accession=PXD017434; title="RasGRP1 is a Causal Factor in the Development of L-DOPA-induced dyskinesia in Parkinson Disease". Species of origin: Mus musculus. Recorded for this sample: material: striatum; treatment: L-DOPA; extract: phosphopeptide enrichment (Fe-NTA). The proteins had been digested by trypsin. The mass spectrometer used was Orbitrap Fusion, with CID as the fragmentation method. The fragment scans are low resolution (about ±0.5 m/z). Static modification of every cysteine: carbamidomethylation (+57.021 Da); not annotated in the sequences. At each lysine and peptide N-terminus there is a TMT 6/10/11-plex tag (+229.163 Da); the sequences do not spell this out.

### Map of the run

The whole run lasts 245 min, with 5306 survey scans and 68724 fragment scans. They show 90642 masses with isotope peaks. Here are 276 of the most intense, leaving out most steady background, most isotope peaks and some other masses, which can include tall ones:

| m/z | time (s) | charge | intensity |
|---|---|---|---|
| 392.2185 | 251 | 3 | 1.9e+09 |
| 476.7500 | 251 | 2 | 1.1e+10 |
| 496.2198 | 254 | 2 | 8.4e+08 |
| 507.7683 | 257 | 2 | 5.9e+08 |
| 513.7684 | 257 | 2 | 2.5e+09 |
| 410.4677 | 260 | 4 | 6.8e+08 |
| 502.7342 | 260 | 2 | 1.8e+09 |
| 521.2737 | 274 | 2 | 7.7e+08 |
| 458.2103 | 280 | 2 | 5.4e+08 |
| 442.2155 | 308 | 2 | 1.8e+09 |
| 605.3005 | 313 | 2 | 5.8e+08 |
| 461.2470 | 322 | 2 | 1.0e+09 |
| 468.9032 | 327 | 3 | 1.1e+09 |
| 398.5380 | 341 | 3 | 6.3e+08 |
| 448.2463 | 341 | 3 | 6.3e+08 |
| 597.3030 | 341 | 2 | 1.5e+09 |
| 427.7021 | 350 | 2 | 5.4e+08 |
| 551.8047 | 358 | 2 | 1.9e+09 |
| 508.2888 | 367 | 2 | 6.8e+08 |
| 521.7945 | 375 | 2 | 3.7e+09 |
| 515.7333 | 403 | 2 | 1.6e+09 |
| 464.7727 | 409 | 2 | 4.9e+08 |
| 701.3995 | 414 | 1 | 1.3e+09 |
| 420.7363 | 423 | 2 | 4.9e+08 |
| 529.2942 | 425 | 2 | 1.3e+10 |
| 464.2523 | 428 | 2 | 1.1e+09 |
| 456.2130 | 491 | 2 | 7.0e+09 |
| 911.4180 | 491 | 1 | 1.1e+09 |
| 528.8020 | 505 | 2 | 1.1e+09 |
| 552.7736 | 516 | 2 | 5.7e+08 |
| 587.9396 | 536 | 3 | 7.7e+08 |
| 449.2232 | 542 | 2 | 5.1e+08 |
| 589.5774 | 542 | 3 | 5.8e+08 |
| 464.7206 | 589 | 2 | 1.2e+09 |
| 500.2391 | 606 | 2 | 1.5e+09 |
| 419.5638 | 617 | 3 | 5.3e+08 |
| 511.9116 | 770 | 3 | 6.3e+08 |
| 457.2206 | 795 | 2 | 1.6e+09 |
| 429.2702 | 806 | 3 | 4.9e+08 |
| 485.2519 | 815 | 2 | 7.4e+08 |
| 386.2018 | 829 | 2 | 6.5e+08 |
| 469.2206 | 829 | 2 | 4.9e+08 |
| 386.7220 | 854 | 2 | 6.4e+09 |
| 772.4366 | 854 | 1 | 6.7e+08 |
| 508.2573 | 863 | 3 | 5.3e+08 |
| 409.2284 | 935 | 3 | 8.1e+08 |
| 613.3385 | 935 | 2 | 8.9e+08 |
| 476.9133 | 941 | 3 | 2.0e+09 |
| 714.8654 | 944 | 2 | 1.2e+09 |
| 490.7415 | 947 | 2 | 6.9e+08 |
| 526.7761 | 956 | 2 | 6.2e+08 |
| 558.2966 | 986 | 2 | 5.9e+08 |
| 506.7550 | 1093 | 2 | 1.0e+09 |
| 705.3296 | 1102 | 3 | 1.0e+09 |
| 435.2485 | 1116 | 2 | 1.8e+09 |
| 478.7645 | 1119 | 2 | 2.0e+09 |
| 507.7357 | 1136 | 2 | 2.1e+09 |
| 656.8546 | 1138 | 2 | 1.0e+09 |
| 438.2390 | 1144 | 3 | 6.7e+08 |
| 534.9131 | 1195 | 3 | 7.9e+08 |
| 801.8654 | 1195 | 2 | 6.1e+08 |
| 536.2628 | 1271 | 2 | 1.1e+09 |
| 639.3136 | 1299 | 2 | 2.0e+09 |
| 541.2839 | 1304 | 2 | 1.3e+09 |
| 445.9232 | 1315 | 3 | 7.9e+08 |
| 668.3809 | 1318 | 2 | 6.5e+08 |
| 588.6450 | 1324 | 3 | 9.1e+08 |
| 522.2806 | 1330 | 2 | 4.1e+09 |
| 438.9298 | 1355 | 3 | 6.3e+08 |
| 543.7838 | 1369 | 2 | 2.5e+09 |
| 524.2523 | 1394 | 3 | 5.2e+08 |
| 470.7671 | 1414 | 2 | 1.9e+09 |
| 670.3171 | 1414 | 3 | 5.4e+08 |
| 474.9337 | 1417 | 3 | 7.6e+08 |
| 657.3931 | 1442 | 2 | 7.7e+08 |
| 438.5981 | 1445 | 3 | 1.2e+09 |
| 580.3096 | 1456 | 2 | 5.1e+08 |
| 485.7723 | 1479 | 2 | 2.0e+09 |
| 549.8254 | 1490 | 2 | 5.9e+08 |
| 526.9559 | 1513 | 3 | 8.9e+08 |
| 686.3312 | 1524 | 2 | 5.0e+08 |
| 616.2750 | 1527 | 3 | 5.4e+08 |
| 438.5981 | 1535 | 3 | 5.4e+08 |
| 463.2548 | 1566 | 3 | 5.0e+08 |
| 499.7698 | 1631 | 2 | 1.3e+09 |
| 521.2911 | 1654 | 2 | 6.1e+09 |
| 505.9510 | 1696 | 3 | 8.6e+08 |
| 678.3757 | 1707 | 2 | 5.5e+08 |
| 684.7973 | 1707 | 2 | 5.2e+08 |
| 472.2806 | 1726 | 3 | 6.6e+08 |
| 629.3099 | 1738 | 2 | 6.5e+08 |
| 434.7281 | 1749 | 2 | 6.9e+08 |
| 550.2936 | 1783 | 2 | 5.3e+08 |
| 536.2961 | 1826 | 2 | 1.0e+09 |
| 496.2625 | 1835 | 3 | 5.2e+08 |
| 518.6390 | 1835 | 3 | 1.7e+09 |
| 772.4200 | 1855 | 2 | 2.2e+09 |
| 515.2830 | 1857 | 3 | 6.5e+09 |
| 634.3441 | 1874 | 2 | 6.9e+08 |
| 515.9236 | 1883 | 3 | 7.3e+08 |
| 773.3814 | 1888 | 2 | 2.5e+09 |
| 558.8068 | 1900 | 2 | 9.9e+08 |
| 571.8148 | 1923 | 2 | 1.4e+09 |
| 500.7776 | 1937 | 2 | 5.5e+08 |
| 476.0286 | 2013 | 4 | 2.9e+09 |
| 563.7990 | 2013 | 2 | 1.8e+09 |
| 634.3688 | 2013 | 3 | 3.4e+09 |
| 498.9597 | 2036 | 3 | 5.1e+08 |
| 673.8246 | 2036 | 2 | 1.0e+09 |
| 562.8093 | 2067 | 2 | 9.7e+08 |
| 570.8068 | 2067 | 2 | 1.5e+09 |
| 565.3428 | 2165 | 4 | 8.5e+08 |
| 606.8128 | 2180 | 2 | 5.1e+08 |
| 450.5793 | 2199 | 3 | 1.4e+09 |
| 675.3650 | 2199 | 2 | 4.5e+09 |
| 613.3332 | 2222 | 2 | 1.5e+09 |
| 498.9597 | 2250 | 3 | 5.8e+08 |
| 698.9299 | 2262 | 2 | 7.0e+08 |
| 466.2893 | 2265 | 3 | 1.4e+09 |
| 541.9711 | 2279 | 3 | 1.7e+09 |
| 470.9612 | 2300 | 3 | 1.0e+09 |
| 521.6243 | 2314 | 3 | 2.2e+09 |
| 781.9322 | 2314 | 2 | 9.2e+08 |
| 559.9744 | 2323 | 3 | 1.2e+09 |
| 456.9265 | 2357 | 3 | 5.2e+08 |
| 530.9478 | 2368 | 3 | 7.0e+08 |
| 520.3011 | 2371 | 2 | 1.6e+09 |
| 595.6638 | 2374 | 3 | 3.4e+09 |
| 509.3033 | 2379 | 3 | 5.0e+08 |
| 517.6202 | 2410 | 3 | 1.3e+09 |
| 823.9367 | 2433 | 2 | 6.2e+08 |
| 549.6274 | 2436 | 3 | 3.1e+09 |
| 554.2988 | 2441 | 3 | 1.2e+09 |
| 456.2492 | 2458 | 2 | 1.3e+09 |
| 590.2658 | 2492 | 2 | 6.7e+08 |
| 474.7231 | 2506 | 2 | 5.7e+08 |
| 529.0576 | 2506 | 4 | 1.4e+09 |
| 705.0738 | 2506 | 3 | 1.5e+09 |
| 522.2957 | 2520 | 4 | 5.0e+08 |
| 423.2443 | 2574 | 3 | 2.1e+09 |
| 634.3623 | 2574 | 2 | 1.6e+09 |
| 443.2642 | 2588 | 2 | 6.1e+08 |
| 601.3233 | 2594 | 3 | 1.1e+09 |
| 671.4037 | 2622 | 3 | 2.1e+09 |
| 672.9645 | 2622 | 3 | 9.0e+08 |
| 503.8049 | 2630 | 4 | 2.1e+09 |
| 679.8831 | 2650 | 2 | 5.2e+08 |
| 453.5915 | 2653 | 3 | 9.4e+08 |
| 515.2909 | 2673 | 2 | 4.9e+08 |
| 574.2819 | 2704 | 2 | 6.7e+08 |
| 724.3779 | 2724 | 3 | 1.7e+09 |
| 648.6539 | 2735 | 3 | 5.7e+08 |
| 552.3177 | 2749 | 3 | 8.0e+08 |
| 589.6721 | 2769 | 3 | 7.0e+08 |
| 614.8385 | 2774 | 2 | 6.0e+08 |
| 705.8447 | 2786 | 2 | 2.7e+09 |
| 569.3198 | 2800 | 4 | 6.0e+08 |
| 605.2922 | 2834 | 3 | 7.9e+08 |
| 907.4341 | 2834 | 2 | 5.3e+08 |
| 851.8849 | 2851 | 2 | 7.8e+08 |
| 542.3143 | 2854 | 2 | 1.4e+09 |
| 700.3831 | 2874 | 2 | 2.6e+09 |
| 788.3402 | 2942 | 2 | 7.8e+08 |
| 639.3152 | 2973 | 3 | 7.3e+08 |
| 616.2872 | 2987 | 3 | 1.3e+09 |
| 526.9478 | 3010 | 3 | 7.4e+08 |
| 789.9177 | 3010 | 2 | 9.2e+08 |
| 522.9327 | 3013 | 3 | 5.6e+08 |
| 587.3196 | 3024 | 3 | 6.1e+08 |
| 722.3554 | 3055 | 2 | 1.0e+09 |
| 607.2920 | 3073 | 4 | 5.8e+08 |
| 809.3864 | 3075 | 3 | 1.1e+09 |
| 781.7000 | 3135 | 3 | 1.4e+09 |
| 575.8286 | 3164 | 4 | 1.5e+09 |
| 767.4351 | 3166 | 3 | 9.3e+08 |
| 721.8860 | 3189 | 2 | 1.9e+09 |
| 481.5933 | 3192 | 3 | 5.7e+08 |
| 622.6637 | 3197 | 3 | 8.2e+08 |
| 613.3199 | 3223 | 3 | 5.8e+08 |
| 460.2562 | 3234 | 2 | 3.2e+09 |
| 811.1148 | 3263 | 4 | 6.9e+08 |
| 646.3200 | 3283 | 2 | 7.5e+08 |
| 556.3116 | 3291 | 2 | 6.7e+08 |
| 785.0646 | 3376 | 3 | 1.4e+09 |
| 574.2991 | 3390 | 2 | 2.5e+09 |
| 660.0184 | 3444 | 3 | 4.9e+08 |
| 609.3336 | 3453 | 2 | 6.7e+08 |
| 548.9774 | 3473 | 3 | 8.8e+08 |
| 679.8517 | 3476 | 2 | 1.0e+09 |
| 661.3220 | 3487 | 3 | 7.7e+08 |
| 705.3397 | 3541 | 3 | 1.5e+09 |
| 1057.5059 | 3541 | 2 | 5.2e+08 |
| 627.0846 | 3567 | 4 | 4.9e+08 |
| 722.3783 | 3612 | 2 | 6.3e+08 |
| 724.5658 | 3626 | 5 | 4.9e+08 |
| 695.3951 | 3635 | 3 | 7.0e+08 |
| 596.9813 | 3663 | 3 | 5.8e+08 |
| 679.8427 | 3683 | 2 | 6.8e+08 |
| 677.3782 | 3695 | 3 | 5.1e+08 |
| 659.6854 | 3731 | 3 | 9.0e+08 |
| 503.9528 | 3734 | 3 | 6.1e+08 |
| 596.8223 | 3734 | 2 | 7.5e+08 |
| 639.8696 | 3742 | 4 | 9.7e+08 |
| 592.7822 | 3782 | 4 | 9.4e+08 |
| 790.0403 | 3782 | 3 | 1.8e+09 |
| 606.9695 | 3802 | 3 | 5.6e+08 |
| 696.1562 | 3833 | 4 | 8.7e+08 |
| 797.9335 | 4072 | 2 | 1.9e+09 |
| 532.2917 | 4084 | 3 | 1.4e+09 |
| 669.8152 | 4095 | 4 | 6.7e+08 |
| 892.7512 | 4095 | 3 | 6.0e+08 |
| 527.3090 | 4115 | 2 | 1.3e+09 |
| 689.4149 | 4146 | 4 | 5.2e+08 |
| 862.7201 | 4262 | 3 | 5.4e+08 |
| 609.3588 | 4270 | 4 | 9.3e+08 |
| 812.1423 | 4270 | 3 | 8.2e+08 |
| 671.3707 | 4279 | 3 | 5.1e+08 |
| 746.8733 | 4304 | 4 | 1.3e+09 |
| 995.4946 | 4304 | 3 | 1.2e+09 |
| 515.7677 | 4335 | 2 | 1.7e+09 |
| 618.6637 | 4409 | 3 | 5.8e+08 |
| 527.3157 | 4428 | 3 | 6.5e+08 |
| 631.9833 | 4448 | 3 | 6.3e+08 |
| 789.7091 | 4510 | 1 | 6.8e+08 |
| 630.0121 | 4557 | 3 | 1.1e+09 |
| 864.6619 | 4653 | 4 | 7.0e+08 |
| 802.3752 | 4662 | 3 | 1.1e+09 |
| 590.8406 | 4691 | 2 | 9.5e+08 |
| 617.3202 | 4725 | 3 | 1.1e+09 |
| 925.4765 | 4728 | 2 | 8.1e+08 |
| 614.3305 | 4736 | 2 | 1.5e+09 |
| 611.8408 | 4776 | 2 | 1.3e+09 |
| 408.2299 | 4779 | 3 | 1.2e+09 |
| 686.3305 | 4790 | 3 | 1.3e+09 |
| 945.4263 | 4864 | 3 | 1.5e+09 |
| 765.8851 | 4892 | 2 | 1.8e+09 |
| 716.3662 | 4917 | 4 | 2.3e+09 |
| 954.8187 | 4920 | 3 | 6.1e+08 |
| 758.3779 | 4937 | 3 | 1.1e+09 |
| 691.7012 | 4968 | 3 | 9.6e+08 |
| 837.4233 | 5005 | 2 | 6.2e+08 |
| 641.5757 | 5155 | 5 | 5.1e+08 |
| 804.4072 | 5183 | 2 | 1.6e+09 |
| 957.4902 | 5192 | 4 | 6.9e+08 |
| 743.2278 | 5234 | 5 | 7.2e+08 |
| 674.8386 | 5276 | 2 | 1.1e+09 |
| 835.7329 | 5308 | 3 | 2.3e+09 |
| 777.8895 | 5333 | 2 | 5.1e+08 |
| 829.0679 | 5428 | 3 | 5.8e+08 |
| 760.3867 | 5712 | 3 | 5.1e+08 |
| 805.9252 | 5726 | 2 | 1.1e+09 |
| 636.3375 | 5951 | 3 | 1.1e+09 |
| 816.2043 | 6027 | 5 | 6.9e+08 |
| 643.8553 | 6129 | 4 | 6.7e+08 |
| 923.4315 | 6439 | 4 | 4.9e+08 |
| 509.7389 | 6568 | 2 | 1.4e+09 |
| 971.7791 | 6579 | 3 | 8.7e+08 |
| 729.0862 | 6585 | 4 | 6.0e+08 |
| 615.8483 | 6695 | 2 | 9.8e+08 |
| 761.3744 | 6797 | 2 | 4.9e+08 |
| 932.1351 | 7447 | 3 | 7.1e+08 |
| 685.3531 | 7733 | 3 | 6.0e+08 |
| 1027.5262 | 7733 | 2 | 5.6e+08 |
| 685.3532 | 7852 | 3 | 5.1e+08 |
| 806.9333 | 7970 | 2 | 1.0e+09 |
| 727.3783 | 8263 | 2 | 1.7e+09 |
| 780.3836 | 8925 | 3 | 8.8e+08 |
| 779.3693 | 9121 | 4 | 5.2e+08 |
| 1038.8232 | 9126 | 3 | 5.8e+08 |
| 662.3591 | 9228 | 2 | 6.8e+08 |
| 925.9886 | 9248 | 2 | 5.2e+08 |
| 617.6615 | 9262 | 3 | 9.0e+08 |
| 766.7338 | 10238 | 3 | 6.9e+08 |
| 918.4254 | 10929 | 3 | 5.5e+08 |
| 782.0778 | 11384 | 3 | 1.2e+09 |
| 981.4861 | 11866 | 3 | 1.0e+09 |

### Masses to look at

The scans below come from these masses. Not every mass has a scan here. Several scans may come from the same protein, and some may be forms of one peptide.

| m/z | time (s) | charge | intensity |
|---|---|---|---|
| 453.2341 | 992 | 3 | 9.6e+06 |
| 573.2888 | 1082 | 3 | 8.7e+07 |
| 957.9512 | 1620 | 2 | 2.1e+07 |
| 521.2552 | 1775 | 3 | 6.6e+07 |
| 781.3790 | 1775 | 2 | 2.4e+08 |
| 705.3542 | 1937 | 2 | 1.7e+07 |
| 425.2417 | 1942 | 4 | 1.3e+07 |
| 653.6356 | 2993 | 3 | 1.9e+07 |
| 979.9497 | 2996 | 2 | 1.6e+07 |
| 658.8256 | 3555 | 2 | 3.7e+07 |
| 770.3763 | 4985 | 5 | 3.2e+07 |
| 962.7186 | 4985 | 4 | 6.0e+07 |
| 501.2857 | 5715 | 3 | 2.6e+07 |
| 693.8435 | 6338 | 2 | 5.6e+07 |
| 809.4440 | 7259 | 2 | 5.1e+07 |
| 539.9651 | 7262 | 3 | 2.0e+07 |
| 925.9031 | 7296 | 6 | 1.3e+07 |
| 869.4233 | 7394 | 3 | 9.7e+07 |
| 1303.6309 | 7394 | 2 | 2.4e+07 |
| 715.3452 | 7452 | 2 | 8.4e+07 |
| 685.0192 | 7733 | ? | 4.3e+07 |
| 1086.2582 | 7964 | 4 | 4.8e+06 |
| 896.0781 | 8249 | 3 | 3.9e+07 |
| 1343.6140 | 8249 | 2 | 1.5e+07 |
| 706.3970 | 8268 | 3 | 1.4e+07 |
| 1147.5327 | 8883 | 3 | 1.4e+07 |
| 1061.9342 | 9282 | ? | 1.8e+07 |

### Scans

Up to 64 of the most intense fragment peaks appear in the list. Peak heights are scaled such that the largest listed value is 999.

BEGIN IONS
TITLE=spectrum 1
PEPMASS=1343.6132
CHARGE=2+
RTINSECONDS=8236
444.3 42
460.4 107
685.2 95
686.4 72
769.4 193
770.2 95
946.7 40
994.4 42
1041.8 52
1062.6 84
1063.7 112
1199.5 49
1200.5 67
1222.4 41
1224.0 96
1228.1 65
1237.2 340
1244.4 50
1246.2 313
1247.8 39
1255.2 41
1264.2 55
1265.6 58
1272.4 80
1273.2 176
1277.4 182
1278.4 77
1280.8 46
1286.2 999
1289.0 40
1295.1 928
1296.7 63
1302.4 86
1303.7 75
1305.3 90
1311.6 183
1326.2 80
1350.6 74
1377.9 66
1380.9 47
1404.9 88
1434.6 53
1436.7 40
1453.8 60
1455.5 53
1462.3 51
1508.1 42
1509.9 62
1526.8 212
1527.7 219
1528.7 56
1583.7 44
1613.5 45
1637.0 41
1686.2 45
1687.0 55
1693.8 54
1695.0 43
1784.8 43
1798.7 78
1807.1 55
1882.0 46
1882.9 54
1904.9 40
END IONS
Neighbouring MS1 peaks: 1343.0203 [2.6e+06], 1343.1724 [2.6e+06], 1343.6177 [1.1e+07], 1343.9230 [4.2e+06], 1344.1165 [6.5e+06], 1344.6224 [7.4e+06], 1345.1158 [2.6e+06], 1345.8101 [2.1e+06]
ID: DVATS[+79.9663]PIS[+79.9663]PTENNTTPPDALTR
Chance of being right: 75%
Other candidates: DVAT[+79.9663]SPIS[+79.9663]PTENNTTPPDALTR (confidence 10%)
The site of the modification is ambiguous.
From: non-specific serine/threonine protein kinase (Pak1, G5E884)
Ions assigned (best match):
| m/z | ion |
|---|---|
| 444.3 | b2 |
| 460.4 | y4 |
| 685.2 | b5-98 |
| 769.4 | y7 |
| 1062.6 | b8-98 |
| 1199.5 | y11 |
| 1295.1 | precursor-98^2 |
| 1311.6 | y12-17 |
| 1526.8 | y14 |
| 1527.7 | y14 13C |
| 1583.7 | b12-18 |
| 1693.8 | y15 |
| 1695.0 | y15 13C |
| 1798.7 | b14-18 |

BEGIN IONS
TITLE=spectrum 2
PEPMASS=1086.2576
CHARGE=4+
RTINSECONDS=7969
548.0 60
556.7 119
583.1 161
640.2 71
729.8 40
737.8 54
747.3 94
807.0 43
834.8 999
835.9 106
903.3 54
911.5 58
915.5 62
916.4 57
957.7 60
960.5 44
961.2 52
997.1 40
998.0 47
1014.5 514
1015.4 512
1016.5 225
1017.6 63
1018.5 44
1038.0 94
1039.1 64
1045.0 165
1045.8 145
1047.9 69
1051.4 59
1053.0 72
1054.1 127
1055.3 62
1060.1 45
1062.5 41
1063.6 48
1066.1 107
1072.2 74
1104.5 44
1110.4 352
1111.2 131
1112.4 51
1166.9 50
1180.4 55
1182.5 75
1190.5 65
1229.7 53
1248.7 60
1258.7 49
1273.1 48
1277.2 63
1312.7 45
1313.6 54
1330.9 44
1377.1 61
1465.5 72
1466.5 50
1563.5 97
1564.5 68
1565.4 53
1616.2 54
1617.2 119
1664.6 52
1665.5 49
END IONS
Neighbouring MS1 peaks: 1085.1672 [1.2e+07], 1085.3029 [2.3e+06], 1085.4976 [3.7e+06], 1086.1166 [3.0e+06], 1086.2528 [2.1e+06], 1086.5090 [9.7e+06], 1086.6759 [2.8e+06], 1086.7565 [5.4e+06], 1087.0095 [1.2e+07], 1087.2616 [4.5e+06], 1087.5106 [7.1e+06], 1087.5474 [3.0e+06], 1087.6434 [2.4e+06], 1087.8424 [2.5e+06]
ID: TVSETPAVPPVS[+79.9663]EDEDDDDDAT[+79.9663]PPPVIAPRPEHTK
Chance of being right: 80%
Other candidates: TVSETPAVPPVS[+79.9663]EDEDDDDDATPPPVIAPRPEHT[+79.9663]K (confidence 10%)
The site of the modification is ambiguous.
From: non-specific serine/threonine protein kinase (Pak1, G5E884)
Ions assigned (best match):
| m/z | ion |
|---|---|
| 583.1 | y8^2 |
| 747.3 | b5 |
| 834.8 | y13^2 |
| 911.5 | y15-98^2 |
| 915.5 | b7 |
| 960.5 | y15^2 |
| 1014.5 | b8 |
| 1047.9 | b18-98^2 |
| 1110.4 | y27^3 |
| 1312.7 | y21^2 |

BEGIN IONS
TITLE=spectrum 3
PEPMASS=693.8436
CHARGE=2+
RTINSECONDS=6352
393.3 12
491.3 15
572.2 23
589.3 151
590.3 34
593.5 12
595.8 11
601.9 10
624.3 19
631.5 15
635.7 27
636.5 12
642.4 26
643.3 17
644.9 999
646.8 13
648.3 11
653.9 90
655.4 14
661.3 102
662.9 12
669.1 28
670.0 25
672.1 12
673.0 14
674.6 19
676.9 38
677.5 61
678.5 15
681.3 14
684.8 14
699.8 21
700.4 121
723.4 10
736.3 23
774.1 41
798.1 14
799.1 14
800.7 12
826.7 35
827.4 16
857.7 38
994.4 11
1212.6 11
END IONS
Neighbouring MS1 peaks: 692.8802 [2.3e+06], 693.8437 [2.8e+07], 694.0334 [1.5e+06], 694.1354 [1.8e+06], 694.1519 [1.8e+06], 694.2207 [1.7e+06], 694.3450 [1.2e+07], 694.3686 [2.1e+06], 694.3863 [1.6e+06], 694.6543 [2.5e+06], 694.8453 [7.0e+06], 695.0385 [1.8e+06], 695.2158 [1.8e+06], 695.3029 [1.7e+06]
ID: GCLAS[+79.9663]PVFAR
Chance of being right: 99%
From: Regulator of G-protein signaling 9 (Rgs9, O54828)
Ions assigned:
| m/z | ion |
|---|---|
| 572.2 | y5-17 |
| 589.3 | y5 |
| 590.3 | y5 13C |
| 644.9 | precursor-98^2 |
| 700.4 | b5-98 |

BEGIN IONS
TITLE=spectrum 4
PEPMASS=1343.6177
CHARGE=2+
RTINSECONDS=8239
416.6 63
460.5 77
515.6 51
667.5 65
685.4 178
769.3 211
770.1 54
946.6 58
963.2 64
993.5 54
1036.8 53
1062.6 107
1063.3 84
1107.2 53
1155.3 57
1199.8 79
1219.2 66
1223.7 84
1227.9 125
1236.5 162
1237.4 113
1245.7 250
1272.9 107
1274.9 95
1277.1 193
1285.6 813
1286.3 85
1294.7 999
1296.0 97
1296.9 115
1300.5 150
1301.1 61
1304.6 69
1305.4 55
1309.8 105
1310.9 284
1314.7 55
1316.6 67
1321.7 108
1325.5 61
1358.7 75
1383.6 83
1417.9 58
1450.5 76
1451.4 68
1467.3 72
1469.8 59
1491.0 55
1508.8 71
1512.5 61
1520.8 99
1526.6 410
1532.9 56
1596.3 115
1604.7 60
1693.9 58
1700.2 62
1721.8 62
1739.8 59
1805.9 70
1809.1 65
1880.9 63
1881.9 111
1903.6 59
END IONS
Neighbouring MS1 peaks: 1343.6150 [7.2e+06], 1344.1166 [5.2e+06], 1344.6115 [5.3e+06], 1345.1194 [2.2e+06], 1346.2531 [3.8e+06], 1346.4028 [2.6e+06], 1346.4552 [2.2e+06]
ID: DVATS[+79.9663]PIS[+79.9663]PTENNTTPPDALTR
Chance of being right: 75%
Other candidates: DVAT[+79.9663]SPIS[+79.9663]PTENNTTPPDALTR (confidence 10%)
The site of the modification is ambiguous.
From: non-specific serine/threonine protein kinase (Pak1, G5E884)
Ions assigned (best match):
| m/z | ion |
|---|---|
| 460.5 | y4 |
| 685.4 | b5-98 |
| 769.3 | y7 |
| 993.5 | b7 |
| 1062.6 | b8-98 |
| 1294.7 | precursor-98^2 |
| 1358.7 | b10 |
| 1469.8 | b11-18 |
| 1508.8 | y14-18 |
| 1526.6 | y14 |
| 1693.9 | y15 |
| 1805.9 | y17-98 |

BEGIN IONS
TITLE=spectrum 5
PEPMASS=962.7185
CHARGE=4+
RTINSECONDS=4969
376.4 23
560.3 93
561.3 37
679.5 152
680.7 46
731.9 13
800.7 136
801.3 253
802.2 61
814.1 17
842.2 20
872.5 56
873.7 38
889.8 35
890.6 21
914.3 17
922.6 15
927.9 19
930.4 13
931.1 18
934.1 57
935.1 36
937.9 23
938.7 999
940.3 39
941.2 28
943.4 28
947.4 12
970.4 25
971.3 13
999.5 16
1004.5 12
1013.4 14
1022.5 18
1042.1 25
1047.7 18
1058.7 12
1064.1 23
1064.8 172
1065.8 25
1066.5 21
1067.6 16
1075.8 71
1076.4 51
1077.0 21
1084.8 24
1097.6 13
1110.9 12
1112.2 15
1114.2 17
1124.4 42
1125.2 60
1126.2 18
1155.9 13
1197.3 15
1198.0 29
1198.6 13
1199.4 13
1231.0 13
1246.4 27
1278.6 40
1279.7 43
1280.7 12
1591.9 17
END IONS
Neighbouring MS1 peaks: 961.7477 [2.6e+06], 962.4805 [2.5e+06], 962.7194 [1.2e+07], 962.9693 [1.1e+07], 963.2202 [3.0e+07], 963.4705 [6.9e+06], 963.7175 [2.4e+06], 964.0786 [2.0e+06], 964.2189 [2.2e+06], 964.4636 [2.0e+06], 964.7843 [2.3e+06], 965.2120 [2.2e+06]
ID: ASAPRPPPAPADGADPAPVEESEARPDGEGS[+79.9663]PSK
Chance of being right: 85%
From: Breakpoint cluster region protein (Bcr, Q6PAJ1)
Ions assigned:
| m/z | ion |
|---|---|
| 376.4 | y1 |
| 560.3 | y3 |
| 561.3 | y3 13C |
| 679.5 | b12^2 |
| 801.3 | b15^2 |
| 872.5 | y7-98 |
| 970.4 | y7 |
| 971.3 | y7 13C |

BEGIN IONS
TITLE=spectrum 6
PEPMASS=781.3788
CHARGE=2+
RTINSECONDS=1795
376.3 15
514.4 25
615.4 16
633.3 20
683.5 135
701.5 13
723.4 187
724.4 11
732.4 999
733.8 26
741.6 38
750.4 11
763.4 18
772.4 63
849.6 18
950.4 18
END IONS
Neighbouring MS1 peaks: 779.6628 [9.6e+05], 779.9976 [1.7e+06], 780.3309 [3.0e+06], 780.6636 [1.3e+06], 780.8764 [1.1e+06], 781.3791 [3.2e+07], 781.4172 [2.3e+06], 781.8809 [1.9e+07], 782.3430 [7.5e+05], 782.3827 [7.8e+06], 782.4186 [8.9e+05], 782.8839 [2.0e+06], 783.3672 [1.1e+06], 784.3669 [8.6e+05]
ID: S[+79.9663]QSTSEQEK
Chance of being right: 55%
Other candidates: SQS[+79.9663]TSEQEK (confidence 40%)
The site of the modification is ambiguous.
From: Breakpoint cluster region protein (Bcr, Q6PAJ1)
Ions assigned (best match):
| m/z | ion |
|---|---|
| 376.3 | y1 |
| 514.4 | b3-98 |
| 633.3 | y3 |
| 732.4 | precursor-98^2 |

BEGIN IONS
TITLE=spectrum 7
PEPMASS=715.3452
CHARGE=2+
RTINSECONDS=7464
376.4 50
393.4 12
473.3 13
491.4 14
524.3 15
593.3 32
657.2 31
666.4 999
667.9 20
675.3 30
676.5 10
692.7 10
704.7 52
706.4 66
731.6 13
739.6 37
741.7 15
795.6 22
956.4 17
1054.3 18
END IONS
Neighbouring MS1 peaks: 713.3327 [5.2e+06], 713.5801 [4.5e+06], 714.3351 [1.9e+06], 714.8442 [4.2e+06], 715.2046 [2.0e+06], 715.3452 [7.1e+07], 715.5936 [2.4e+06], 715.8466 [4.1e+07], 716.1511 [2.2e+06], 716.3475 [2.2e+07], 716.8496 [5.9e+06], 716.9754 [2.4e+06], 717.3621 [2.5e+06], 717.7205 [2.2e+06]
ID: YMS[+79.9663]FTDK
Chance of being right: 95%
From: non-specific serine/threonine protein kinase (Pak1, G5E884)
Ions assigned:
| m/z | ion |
|---|---|
| 376.4 | y1 |
| 491.4 | y2 |
| 593.3 | b3-98 |
| 666.4 | precursor-98^2 |
| 706.4 | precursor-18^2 |
| 739.6 | y4 |
| 956.4 | b6-98 |

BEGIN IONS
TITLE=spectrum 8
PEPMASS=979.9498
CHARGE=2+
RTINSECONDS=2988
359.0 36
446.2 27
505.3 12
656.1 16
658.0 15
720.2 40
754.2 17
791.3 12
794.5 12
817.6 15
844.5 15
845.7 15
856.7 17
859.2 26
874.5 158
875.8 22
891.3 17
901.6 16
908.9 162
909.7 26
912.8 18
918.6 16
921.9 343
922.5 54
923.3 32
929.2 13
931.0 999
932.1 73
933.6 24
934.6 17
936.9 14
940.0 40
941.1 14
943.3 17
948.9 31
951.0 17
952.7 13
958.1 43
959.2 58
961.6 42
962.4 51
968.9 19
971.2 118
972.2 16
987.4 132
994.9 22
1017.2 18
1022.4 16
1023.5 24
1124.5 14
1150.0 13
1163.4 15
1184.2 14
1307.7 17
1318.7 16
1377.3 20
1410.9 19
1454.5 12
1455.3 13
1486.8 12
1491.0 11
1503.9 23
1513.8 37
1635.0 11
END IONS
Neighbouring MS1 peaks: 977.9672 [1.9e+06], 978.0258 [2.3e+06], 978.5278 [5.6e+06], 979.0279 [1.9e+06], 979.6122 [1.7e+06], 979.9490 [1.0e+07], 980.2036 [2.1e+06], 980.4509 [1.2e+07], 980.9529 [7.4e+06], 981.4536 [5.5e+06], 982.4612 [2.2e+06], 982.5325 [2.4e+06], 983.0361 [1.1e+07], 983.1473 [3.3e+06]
ID: ESPGGCTS[+79.9663]PGSQEK
Chance of being right: 95%
From: Microtubule-associated protein 9 (Map9, Q3TRR0)
Ions assigned:
| m/z | ion |
|---|---|
| 446.2 | b2 |
| 720.2 | y4 |
| 874.5 | y6 |
| 931.0 | precursor-98^2 |
| 971.2 | precursor-18^2 |
| 987.4 | b8-98 |
| 1023.5 | y7-18 |
| 1513.8 | y12 |

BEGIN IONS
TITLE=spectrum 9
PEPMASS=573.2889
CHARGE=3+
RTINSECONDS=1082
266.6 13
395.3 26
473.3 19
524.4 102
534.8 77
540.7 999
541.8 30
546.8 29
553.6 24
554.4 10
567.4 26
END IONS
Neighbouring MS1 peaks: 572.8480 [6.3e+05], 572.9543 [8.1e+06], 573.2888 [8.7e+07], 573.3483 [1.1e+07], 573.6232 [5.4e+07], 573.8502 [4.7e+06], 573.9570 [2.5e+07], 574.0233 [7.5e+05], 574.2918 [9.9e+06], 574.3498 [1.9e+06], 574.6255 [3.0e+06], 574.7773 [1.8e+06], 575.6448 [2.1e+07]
ID: SQS[+79.9663]TSEQEKR
Chance of being right: 30%
Other candidates: S[+79.9663]QSTSEQEKR (confidence 30%); SQSTS[+79.9663]EQEKR (confidence 15%); SQST[+79.9663]SEQEKR (confidence 10%)
The site of the modification is ambiguous.
From: Breakpoint cluster region protein (Bcr, Q6PAJ1)
Ions assigned (best match):
| m/z | ion |
|---|---|
| 395.3 | y4^2 |
| 540.7 | precursor-98^3 |
| 567.4 | precursor-18^3 |

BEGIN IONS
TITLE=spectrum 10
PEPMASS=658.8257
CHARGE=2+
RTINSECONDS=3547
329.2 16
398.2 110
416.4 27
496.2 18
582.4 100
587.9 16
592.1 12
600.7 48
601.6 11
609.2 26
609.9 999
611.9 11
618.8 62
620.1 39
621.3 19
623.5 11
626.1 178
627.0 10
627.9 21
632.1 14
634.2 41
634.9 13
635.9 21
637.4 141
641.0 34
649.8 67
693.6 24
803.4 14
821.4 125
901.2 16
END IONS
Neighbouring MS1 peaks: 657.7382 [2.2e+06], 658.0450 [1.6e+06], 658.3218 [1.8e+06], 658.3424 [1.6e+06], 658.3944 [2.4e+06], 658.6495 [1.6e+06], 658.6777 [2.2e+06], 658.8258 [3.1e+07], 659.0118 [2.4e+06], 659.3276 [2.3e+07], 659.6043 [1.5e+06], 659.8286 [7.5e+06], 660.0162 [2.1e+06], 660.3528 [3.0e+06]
ID: VS[+79.9663]PSPTTYR
Chance of being right: 75%
Other candidates: VSPS[+79.9663]PTTYR (confidence 10%)
The site of the modification is ambiguous.
From: Breakpoint cluster region protein (Bcr, Q6PAJ1)
Ions assigned (best match):
| m/z | ion |
|---|---|
| 398.2 | b2-98 |
| 582.4 | b4-98 |
| 609.9 | precursor-98^2 |
| 637.4 | y5 |
| 649.8 | precursor-18^2 |
| 821.4 | y7 |

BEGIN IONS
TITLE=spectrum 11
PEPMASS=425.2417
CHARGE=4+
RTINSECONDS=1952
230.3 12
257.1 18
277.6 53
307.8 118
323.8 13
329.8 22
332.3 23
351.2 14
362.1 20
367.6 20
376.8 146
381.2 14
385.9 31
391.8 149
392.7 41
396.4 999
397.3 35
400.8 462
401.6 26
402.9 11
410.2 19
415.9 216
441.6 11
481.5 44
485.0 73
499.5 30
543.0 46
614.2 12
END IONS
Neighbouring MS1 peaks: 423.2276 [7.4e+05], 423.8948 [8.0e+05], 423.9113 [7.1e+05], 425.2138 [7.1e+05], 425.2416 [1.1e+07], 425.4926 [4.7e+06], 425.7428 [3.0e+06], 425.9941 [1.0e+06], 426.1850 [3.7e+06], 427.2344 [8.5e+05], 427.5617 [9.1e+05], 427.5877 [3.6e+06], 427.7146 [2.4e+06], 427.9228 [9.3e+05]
ID: no peptide assigned

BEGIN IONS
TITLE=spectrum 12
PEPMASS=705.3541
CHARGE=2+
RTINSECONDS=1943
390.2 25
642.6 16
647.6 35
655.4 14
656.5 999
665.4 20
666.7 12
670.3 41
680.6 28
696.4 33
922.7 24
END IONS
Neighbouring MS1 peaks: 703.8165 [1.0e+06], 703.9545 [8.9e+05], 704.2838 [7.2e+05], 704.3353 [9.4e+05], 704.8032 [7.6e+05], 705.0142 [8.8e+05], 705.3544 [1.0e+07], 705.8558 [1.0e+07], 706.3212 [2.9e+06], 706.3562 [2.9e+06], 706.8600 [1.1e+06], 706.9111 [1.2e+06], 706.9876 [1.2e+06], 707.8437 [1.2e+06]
ID: CPS[+79.9663]VSHGK
Chance of being right: 55%
Other candidates: CPSVS[+79.9663]HGK (confidence 35%)
The site of the modification is ambiguous.
From: Regulator of G-protein signaling 9 (Rgs9, O54828)
Ions assigned (best match):
| m/z | ion |
|---|---|
| 390.2 | b1 |
| 655.4 | b4-98 |
| 656.5 | precursor-98^2 |
| 696.4 | precursor-18^2 |
| 922.7 | y7-98 |

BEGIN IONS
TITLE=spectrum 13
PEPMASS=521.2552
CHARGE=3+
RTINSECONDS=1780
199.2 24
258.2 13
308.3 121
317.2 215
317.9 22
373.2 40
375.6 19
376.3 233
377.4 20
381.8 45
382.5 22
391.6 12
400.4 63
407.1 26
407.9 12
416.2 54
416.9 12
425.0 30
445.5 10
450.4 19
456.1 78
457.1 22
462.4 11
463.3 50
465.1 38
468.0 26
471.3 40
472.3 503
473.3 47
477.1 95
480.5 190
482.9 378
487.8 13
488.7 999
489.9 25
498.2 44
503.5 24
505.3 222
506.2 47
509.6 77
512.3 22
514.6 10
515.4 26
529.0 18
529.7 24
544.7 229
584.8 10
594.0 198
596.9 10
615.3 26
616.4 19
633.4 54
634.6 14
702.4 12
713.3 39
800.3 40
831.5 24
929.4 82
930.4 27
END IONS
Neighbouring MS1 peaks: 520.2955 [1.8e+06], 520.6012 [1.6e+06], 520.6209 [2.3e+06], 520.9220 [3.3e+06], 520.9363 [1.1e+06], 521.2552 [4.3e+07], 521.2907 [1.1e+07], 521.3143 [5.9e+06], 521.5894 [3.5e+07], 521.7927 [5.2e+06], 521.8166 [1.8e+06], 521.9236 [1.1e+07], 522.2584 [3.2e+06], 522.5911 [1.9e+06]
ID: SQS[+79.9663]TSEQEK
Chance of being right: 70%
Other candidates: S[+79.9663]QSTSEQEK (confidence 15%); SQST[+79.9663]SEQEK (confidence 10%)
The site of the modification is ambiguous.
From: Breakpoint cluster region protein (Bcr, Q6PAJ1)
Ions assigned (best match):
| m/z | ion |
|---|---|
| 308.3 | b4-98^2 |
| 317.2 | b1 |
| 376.3 | y1 |
| 377.4 | y1 13C |
| 381.8 | y4^2 |
| 480.5 | b7-98^2 |
| 488.7 | precursor-98^3 |
| 505.3 | y2 |
| 506.2 | y2 13C |
| 544.7 | b8-98^2 |
| 594.0 | b8^2 |
| 633.4 | y3 |
| 634.6 | y3 13C |
| 702.4 | b5-98 |
| 713.3 | b4 |
| 800.3 | b5 |
| 929.4 | b6 |
| 930.4 | b6 13C |

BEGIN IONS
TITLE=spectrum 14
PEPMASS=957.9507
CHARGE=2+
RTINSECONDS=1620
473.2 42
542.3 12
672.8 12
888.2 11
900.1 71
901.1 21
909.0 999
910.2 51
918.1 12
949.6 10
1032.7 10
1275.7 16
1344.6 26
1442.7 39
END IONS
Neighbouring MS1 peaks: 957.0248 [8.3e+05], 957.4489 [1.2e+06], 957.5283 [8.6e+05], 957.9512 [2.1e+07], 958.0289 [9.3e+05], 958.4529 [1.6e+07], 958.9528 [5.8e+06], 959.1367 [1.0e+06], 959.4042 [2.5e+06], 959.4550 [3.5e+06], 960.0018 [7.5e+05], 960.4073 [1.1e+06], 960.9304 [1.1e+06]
ID: GADS[+79.9663]GGEKEEGANR
Chance of being right: 60%
From: Protein PBDC1 (Pbdc1, Q9D0B6), if the peptide is right
Ions assigned:
| m/z | ion |
|---|---|
| 473.2 | b3 |
| 542.3 | b4-98 |
| 909.0 | precursor-98^2 |
| 1344.6 | y11-98 |
| 1442.7 | y11 |

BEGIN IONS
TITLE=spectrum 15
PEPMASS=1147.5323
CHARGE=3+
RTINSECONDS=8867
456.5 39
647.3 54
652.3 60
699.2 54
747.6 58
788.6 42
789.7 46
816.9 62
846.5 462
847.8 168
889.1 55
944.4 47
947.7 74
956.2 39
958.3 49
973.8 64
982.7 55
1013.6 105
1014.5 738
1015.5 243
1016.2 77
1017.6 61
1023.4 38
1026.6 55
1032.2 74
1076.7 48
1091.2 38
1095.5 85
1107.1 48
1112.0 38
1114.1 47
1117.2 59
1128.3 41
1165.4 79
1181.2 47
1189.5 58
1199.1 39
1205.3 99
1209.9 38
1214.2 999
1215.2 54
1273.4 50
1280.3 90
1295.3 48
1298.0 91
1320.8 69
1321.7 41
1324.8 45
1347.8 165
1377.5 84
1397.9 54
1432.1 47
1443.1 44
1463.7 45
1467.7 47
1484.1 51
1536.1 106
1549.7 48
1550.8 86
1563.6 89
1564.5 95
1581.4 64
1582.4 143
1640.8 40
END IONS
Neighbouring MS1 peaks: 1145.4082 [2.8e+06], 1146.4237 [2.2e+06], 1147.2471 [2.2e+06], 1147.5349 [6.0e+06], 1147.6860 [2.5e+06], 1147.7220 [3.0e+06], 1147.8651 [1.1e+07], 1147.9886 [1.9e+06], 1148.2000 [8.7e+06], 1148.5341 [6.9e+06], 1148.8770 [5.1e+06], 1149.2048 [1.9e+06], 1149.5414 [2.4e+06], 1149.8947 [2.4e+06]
ID: TVSETPAVPPVSEDEDDDDDAT[+79.9663]PPPVIAPR
Chance of being right: 45%
Other candidates: TVSETPAVPPVS[+79.9663]EDEDDDDDATPPPVIAPR (confidence 45%)
The site of the modification is ambiguous.
From: non-specific serine/threonine protein kinase (Pak1, G5E884)
Ions assigned (best match):
| m/z | ion |
|---|---|
| 652.3 | y6 |
| 788.6 | y15-98^2 |
| 846.5 | y8 |
| 1014.5 | b8 |
| 1015.5 | b8 13C |
| 1205.3 | y22-18^2 |
| 1214.2 | y22^2 |
| 1298.0 | b22^2 or b23-98^2 |
| 1347.8 | y25^2 |
| 1536.1 | b28-98^2 |
| 1549.7 | b27^2 |

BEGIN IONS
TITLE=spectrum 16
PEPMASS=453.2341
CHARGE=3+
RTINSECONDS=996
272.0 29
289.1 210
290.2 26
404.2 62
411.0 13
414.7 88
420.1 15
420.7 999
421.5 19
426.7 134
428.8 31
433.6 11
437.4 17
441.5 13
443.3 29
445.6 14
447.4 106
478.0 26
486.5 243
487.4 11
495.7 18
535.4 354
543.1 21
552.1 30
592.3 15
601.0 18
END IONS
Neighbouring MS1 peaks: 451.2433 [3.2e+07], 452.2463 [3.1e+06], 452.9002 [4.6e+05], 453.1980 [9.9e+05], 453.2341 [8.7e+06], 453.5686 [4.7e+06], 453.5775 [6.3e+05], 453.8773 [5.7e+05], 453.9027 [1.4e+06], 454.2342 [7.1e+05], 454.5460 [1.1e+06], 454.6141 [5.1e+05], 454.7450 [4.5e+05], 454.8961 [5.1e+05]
ID: unknown

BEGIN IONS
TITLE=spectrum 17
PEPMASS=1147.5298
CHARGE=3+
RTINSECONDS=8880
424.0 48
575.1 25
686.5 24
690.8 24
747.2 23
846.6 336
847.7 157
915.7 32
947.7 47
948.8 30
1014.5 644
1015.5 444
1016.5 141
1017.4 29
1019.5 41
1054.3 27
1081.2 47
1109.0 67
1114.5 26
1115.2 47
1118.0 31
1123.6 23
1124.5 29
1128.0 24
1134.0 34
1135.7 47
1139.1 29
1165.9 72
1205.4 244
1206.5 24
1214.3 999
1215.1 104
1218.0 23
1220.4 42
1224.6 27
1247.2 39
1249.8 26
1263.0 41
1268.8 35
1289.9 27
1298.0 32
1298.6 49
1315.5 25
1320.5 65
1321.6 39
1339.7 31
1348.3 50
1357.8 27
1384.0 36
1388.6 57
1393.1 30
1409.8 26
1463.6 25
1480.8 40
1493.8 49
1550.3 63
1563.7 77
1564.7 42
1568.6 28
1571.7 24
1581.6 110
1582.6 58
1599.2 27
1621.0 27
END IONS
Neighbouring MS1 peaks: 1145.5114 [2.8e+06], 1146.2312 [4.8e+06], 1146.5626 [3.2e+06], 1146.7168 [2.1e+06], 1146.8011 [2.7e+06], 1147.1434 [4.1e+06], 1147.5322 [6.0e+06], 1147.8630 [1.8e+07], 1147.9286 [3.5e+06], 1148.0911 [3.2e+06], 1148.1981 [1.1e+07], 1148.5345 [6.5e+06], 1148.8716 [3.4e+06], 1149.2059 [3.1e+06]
ID: TVSETPAVPPVS[+79.9663]EDEDDDDDATPPPVIAPR
Chance of being right: 60%
Other candidates: TVSETPAVPPVSEDEDDDDDAT[+79.9663]PPPVIAPR (confidence 25%)
The site of the modification is ambiguous.
From: non-specific serine/threonine protein kinase (Pak1, G5E884)
Ions assigned (best match):
| m/z | ion |
|---|---|
| 846.6 | y8 |
| 847.7 | y8 13C |
| 947.7 | y9 |
| 948.8 | y9 13C |
| 1014.5 | b8 |
| 1015.5 | b8 13C |
| 1205.4 | y22-18^2 |
| 1214.3 | y22^2 |
| 1621.0 | b14-98 |

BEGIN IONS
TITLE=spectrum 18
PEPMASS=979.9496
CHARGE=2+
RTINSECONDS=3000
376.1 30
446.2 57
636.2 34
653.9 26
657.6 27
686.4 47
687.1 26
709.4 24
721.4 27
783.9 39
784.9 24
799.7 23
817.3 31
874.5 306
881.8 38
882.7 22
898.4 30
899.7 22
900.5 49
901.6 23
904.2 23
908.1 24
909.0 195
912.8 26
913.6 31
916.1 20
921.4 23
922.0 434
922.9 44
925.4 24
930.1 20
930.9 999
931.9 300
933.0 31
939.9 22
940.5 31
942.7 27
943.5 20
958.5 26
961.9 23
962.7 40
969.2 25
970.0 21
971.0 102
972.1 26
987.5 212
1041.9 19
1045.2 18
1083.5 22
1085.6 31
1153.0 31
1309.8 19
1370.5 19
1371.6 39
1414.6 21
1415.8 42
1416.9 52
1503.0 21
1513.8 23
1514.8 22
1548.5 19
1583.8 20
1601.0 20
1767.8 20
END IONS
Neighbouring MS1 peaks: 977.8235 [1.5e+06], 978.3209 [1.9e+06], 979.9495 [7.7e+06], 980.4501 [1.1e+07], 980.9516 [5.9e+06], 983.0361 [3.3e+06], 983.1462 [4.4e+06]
ID: ESPGGCTS[+79.9663]PGSQEK
Chance of being right: 80%
Other candidates: ESPGGCT[+79.9663]SPGSQEK (confidence 15%)
The site of the modification is ambiguous.
From: Microtubule-associated protein 9 (Map9, Q3TRR0)
Ions assigned (best match):
| m/z | ion |
|---|---|
| 446.2 | b2 |
| 817.3 | b6 |
| 874.5 | y6 |
| 900.5 | b7-18 |
| 901.6 | b7-18 13C |
| 930.9 | precursor-98^2 |
| 971.0 | precursor-18^2 |
| 987.5 | b8-98 |
| 1085.6 | b8 |
| 1415.8 | y12-98 |

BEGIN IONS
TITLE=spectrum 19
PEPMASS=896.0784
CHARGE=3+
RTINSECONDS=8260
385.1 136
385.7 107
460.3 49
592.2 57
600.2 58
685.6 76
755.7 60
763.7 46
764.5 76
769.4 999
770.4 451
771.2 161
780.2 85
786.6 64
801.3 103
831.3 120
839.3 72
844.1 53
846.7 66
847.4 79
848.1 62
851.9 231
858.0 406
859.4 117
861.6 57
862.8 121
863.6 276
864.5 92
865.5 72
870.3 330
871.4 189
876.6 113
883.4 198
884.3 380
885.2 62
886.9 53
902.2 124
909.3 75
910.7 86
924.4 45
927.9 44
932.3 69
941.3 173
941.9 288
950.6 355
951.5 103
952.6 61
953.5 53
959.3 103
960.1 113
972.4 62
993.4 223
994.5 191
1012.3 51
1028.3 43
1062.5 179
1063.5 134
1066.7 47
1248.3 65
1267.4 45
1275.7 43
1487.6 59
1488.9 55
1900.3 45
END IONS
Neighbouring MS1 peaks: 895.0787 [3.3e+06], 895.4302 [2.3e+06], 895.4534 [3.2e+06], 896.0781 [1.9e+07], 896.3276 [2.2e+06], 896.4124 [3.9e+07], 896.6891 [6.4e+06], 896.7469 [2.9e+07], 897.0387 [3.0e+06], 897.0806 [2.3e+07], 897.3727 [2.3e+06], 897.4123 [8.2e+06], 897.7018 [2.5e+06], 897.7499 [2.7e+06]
ID: DVATS[+79.9663]PIS[+79.9663]PTENNTTPPDALTR
Chance of being right: 70%
Other candidates: DVAT[+79.9663]SPIS[+79.9663]PTENNTTPPDALTR (confidence 10%); DVATS[+79.9663]PISPT[+79.9663]ENNTTPPDALTR (confidence 5%)
The site of the modification is ambiguous.
From: non-specific serine/threonine protein kinase (Pak1, G5E884)
Ions assigned (best match):
| m/z | ion |
|---|---|
| 385.1 | y7^2 |
| 460.3 | y4 |
| 600.2 | y11^2 |
| 763.7 | y14^2 |
| 769.4 | y7 |
| 770.4 | y7 13C |
| 801.3 | b12^2 |
| 847.4 | y15^2 |
| 858.0 | b13^2 |
| 863.6 | precursor-98^3 |
| 870.3 | y8 |
| 871.4 | y8 13C |
| 910.7 | b15-98^2 |
| 950.6 | b15-18^2 |
| 959.3 | b15^2 or b16-98^2 |
| 993.4 | b7 |
| 1062.5 | b8-98 |
| 1063.5 | b8-98 13C |
| 1487.6 | b11 |

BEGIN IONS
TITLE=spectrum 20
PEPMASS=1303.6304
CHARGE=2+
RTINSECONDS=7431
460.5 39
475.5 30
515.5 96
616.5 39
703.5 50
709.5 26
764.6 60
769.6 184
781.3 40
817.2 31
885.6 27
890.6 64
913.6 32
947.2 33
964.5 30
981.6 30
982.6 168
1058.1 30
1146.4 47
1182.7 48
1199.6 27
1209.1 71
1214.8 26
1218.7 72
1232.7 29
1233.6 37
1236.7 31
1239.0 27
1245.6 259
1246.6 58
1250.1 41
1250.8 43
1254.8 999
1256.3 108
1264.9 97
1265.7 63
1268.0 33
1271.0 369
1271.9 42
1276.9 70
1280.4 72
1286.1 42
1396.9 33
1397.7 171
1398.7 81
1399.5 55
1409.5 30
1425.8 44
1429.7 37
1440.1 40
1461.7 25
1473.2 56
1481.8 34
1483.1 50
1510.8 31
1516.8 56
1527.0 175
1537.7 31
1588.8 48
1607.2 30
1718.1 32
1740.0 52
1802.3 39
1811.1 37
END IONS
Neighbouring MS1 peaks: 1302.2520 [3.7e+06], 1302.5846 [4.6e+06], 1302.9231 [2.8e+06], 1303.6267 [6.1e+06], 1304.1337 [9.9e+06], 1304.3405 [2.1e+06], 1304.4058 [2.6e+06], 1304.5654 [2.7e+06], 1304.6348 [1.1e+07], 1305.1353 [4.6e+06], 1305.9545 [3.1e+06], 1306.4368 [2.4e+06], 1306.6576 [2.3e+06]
ID: DVATSPIS[+79.9663]PTENNTTPPDALTR
Chance of being right: 90%
From: non-specific serine/threonine protein kinase (Pak1, G5E884)
Ions assigned:
| m/z | ion |
|---|---|
| 460.5 | y4 |
| 515.5 | b3 |
| 616.5 | b4 |
| 703.5 | b5 |
| 769.6 | y7 |
| 885.6 | a7 |
| 913.6 | b7 |
| 947.2 | y18-98^2 |
| 982.6 | b8-98 |
| 1182.7 | y11-17 |
| 1199.6 | y11 |
| 1250.8 | a10 |
| 1254.8 | precursor-98^2 |
| 1429.7 | y13 |
| 1527.0 | y14 |
| 1537.7 | b13-98 |
| 1740.0 | b15-98 |

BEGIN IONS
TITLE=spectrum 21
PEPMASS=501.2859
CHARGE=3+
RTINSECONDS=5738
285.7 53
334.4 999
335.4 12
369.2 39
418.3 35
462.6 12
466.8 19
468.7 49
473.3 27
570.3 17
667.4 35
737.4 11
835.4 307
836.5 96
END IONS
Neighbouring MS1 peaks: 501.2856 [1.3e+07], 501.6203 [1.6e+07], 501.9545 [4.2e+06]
ID: LVS[+79.9663]PEPPPK
Chance of being right: 85%
From: Band 4.1-like protein 1 (Epb41l1, Q9Z2H5)
Ions assigned:
| m/z | ion |
|---|---|
| 285.7 | y3^2 |
| 334.4 | y4^2 |
| 369.2 | b5-98^2 |
| 468.7 | precursor-98^3 |
| 473.3 | y2 |
| 570.3 | y3 |
| 667.4 | y4 |
| 737.4 | b5-98 |
| 835.4 | b5 |
| 836.5 | b5 13C |

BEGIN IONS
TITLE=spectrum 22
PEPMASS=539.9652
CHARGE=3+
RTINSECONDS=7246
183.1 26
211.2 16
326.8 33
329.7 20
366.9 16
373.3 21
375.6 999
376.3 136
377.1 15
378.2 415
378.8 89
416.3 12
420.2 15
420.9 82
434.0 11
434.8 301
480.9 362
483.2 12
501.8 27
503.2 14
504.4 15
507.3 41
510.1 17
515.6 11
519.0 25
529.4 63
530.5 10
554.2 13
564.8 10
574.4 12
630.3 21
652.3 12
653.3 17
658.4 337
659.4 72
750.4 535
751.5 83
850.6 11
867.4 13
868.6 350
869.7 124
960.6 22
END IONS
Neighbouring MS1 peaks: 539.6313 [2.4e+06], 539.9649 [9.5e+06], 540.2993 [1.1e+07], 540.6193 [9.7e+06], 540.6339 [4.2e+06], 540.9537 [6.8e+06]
ID: SVIEPLPVT[+79.9663]PTR
Chance of being right: 98%
From: non-specific serine/threonine protein kinase (Pak1, G5E884)
Ions assigned:
| m/z | ion |
|---|---|
| 326.8 | y6-98^2 |
| 373.3 | y3 |
| 375.6 | y6^2 |
| 434.8 | b6^2 |
| 480.9 | y8^2 |
| 507.3 | precursor-98^3 |
| 529.4 | b3 |
| 530.5 | b3 13C |
| 658.4 | b4 |
| 659.4 | b4 13C |
| 750.4 | y6 |
| 751.5 | y6 13C |
| 868.6 | b6 |
| 869.7 | b6 13C |
| 960.6 | y8 |

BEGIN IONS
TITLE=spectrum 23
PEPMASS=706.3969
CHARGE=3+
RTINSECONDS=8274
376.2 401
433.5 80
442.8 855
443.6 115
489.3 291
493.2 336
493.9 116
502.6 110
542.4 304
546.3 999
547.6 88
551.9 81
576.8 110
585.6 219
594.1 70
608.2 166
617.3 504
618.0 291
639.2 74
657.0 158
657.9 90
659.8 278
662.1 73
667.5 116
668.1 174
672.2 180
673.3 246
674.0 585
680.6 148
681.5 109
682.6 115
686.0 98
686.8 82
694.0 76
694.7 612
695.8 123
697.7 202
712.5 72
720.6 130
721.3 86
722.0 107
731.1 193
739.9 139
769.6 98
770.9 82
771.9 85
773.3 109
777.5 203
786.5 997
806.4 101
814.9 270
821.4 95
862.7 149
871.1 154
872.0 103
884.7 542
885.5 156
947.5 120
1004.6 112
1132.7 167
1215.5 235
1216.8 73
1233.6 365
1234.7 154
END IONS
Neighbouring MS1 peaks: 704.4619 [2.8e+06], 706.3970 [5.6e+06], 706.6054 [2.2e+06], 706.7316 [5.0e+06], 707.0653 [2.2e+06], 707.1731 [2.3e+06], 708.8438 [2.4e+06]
ID: TQT[+79.9663]PPLGQTPQLGLK
Chance of being right: 90%
Other candidates: T[+79.9663]QTPPLGQTPQLGLK (confidence 5%)
The site of the modification is ambiguous.
From: Eukaryotic translation initiation factor 4 gamma 2 (Eif4g2, Q62448)
Ions assigned (best match):
| m/z | ion |
|---|---|
| 376.2 | y1 |
| 442.8 | y6^2 |
| 489.3 | y2 |
| 493.2 | y7^2 |
| 502.6 | b7^2 |
| 542.4 | b3-98 |
| 546.3 | y3 |
| 617.3 | b9^2 |
| 639.2 | b4-98 |
| 657.0 | b10-18^2 |
| 674.0 | precursor-98^3 |
| 739.9 | y12^2 |
| 777.5 | b12-18^2 |
| 786.5 | b12^2 |
| 814.9 | b13^2 |
| 884.7 | y6 |
| 885.5 | y6 13C |
| 947.5 | b6 |
| 1004.6 | b7 |
| 1132.7 | b8 |
| 1233.6 | b9 |
| 1234.7 | b9 13C |

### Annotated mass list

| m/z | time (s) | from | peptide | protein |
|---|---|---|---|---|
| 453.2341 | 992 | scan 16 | unknown | - |
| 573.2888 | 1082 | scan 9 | SQS[+79.9663]TSEQEKR (site uncertain) | Bcr |
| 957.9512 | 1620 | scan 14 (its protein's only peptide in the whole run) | GADS[+79.9663]GGEKEEGANR (uncertain) | Pbdc1, if the peptide is right (rests on one peptide) |
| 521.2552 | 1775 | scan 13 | SQS[+79.9663]TSEQEK (site uncertain) | Bcr |
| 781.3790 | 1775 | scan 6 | S[+79.9663]QSTSEQEK (site uncertain) | Bcr |
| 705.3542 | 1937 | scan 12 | CPS[+79.9663]VSHGK (site uncertain) | Rgs9 |
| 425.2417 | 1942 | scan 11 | unknown | - |
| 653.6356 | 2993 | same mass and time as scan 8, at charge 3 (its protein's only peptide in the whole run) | ESPGGCTS[+79.9663]PGSQEK | Map9 (rests on one peptide) |
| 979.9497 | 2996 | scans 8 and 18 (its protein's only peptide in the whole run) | ESPGGCTS[+79.9663]PGSQEK | Map9 (rests on one peptide) |
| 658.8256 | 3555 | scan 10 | VS[+79.9663]PSPTTYR (site uncertain) | Bcr |
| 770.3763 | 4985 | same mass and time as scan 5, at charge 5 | ASAPRPPPAPADGADPAPVEESEARPDGEGS[+79.9663]PSK | Bcr |
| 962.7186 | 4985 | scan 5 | ASAPRPPPAPADGADPAPVEESEARPDGEGS[+79.9663]PSK | Bcr |
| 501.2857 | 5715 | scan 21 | LVS[+79.9663]PEPPPK | Epb41l1 |
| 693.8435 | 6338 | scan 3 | GCLAS[+79.9663]PVFAR | Rgs9 |
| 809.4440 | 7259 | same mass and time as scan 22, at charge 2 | SVIEPLPVT[+79.9663]PTR | Pak1 |
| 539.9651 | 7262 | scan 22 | SVIEPLPVT[+79.9663]PTR | Pak1 |
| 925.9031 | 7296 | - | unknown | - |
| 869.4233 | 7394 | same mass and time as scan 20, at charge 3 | DVATSPIS[+79.9663]PTENNTTPPDALTR | Pak1 |
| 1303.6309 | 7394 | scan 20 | DVATSPIS[+79.9663]PTENNTTPPDALTR | Pak1 |
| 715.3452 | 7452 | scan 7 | YMS[+79.9663]FTDK | Pak1 |
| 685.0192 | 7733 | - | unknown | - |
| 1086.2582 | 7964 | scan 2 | TVSETPAVPPVS[+79.9663]EDEDDDDDAT[+79.9663]PPPVIAPRPEHTK (site uncertain) | Pak1 |
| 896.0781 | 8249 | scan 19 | DVATS[+79.9663]PIS[+79.9663]PTENNTTPPDALTR (site uncertain) | Pak1 |
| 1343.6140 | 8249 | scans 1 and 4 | DVATS[+79.9663]PIS[+79.9663]PTENNTTPPDALTR (site uncertain) | Pak1 |
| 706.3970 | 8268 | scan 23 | TQT[+79.9663]PPLGQTPQLGLK (site uncertain) | Eif4g2 |
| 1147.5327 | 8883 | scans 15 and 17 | TVSETPAVPPVS[+79.9663]EDEDDDDDATPPPVIAPR (site uncertain) | Pak1 |
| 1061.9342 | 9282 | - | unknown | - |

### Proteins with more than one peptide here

- Scans 1, 2, 4, 7, 15, 17, 19, 20 and 22: 5 peptides of non-specific serine/threonine protein kinase (Pak1, G5E884). These scans cover residues 142-148, 163-197 and 203-236 of its 544 residues.
- Scans 3 and 12: 2 peptides of Regulator of G-protein signaling 9 (Rgs9, O54828). These scans cover residues 584-593 and 598-605 of its 675 residues.
- Scans 5, 6, 9, 10 and 13: 4 peptides of Breakpoint cluster region protein (Bcr, Q6PAJ1). These scans cover residues 92-125, 301-310 and 355-363 of its 1270 residues.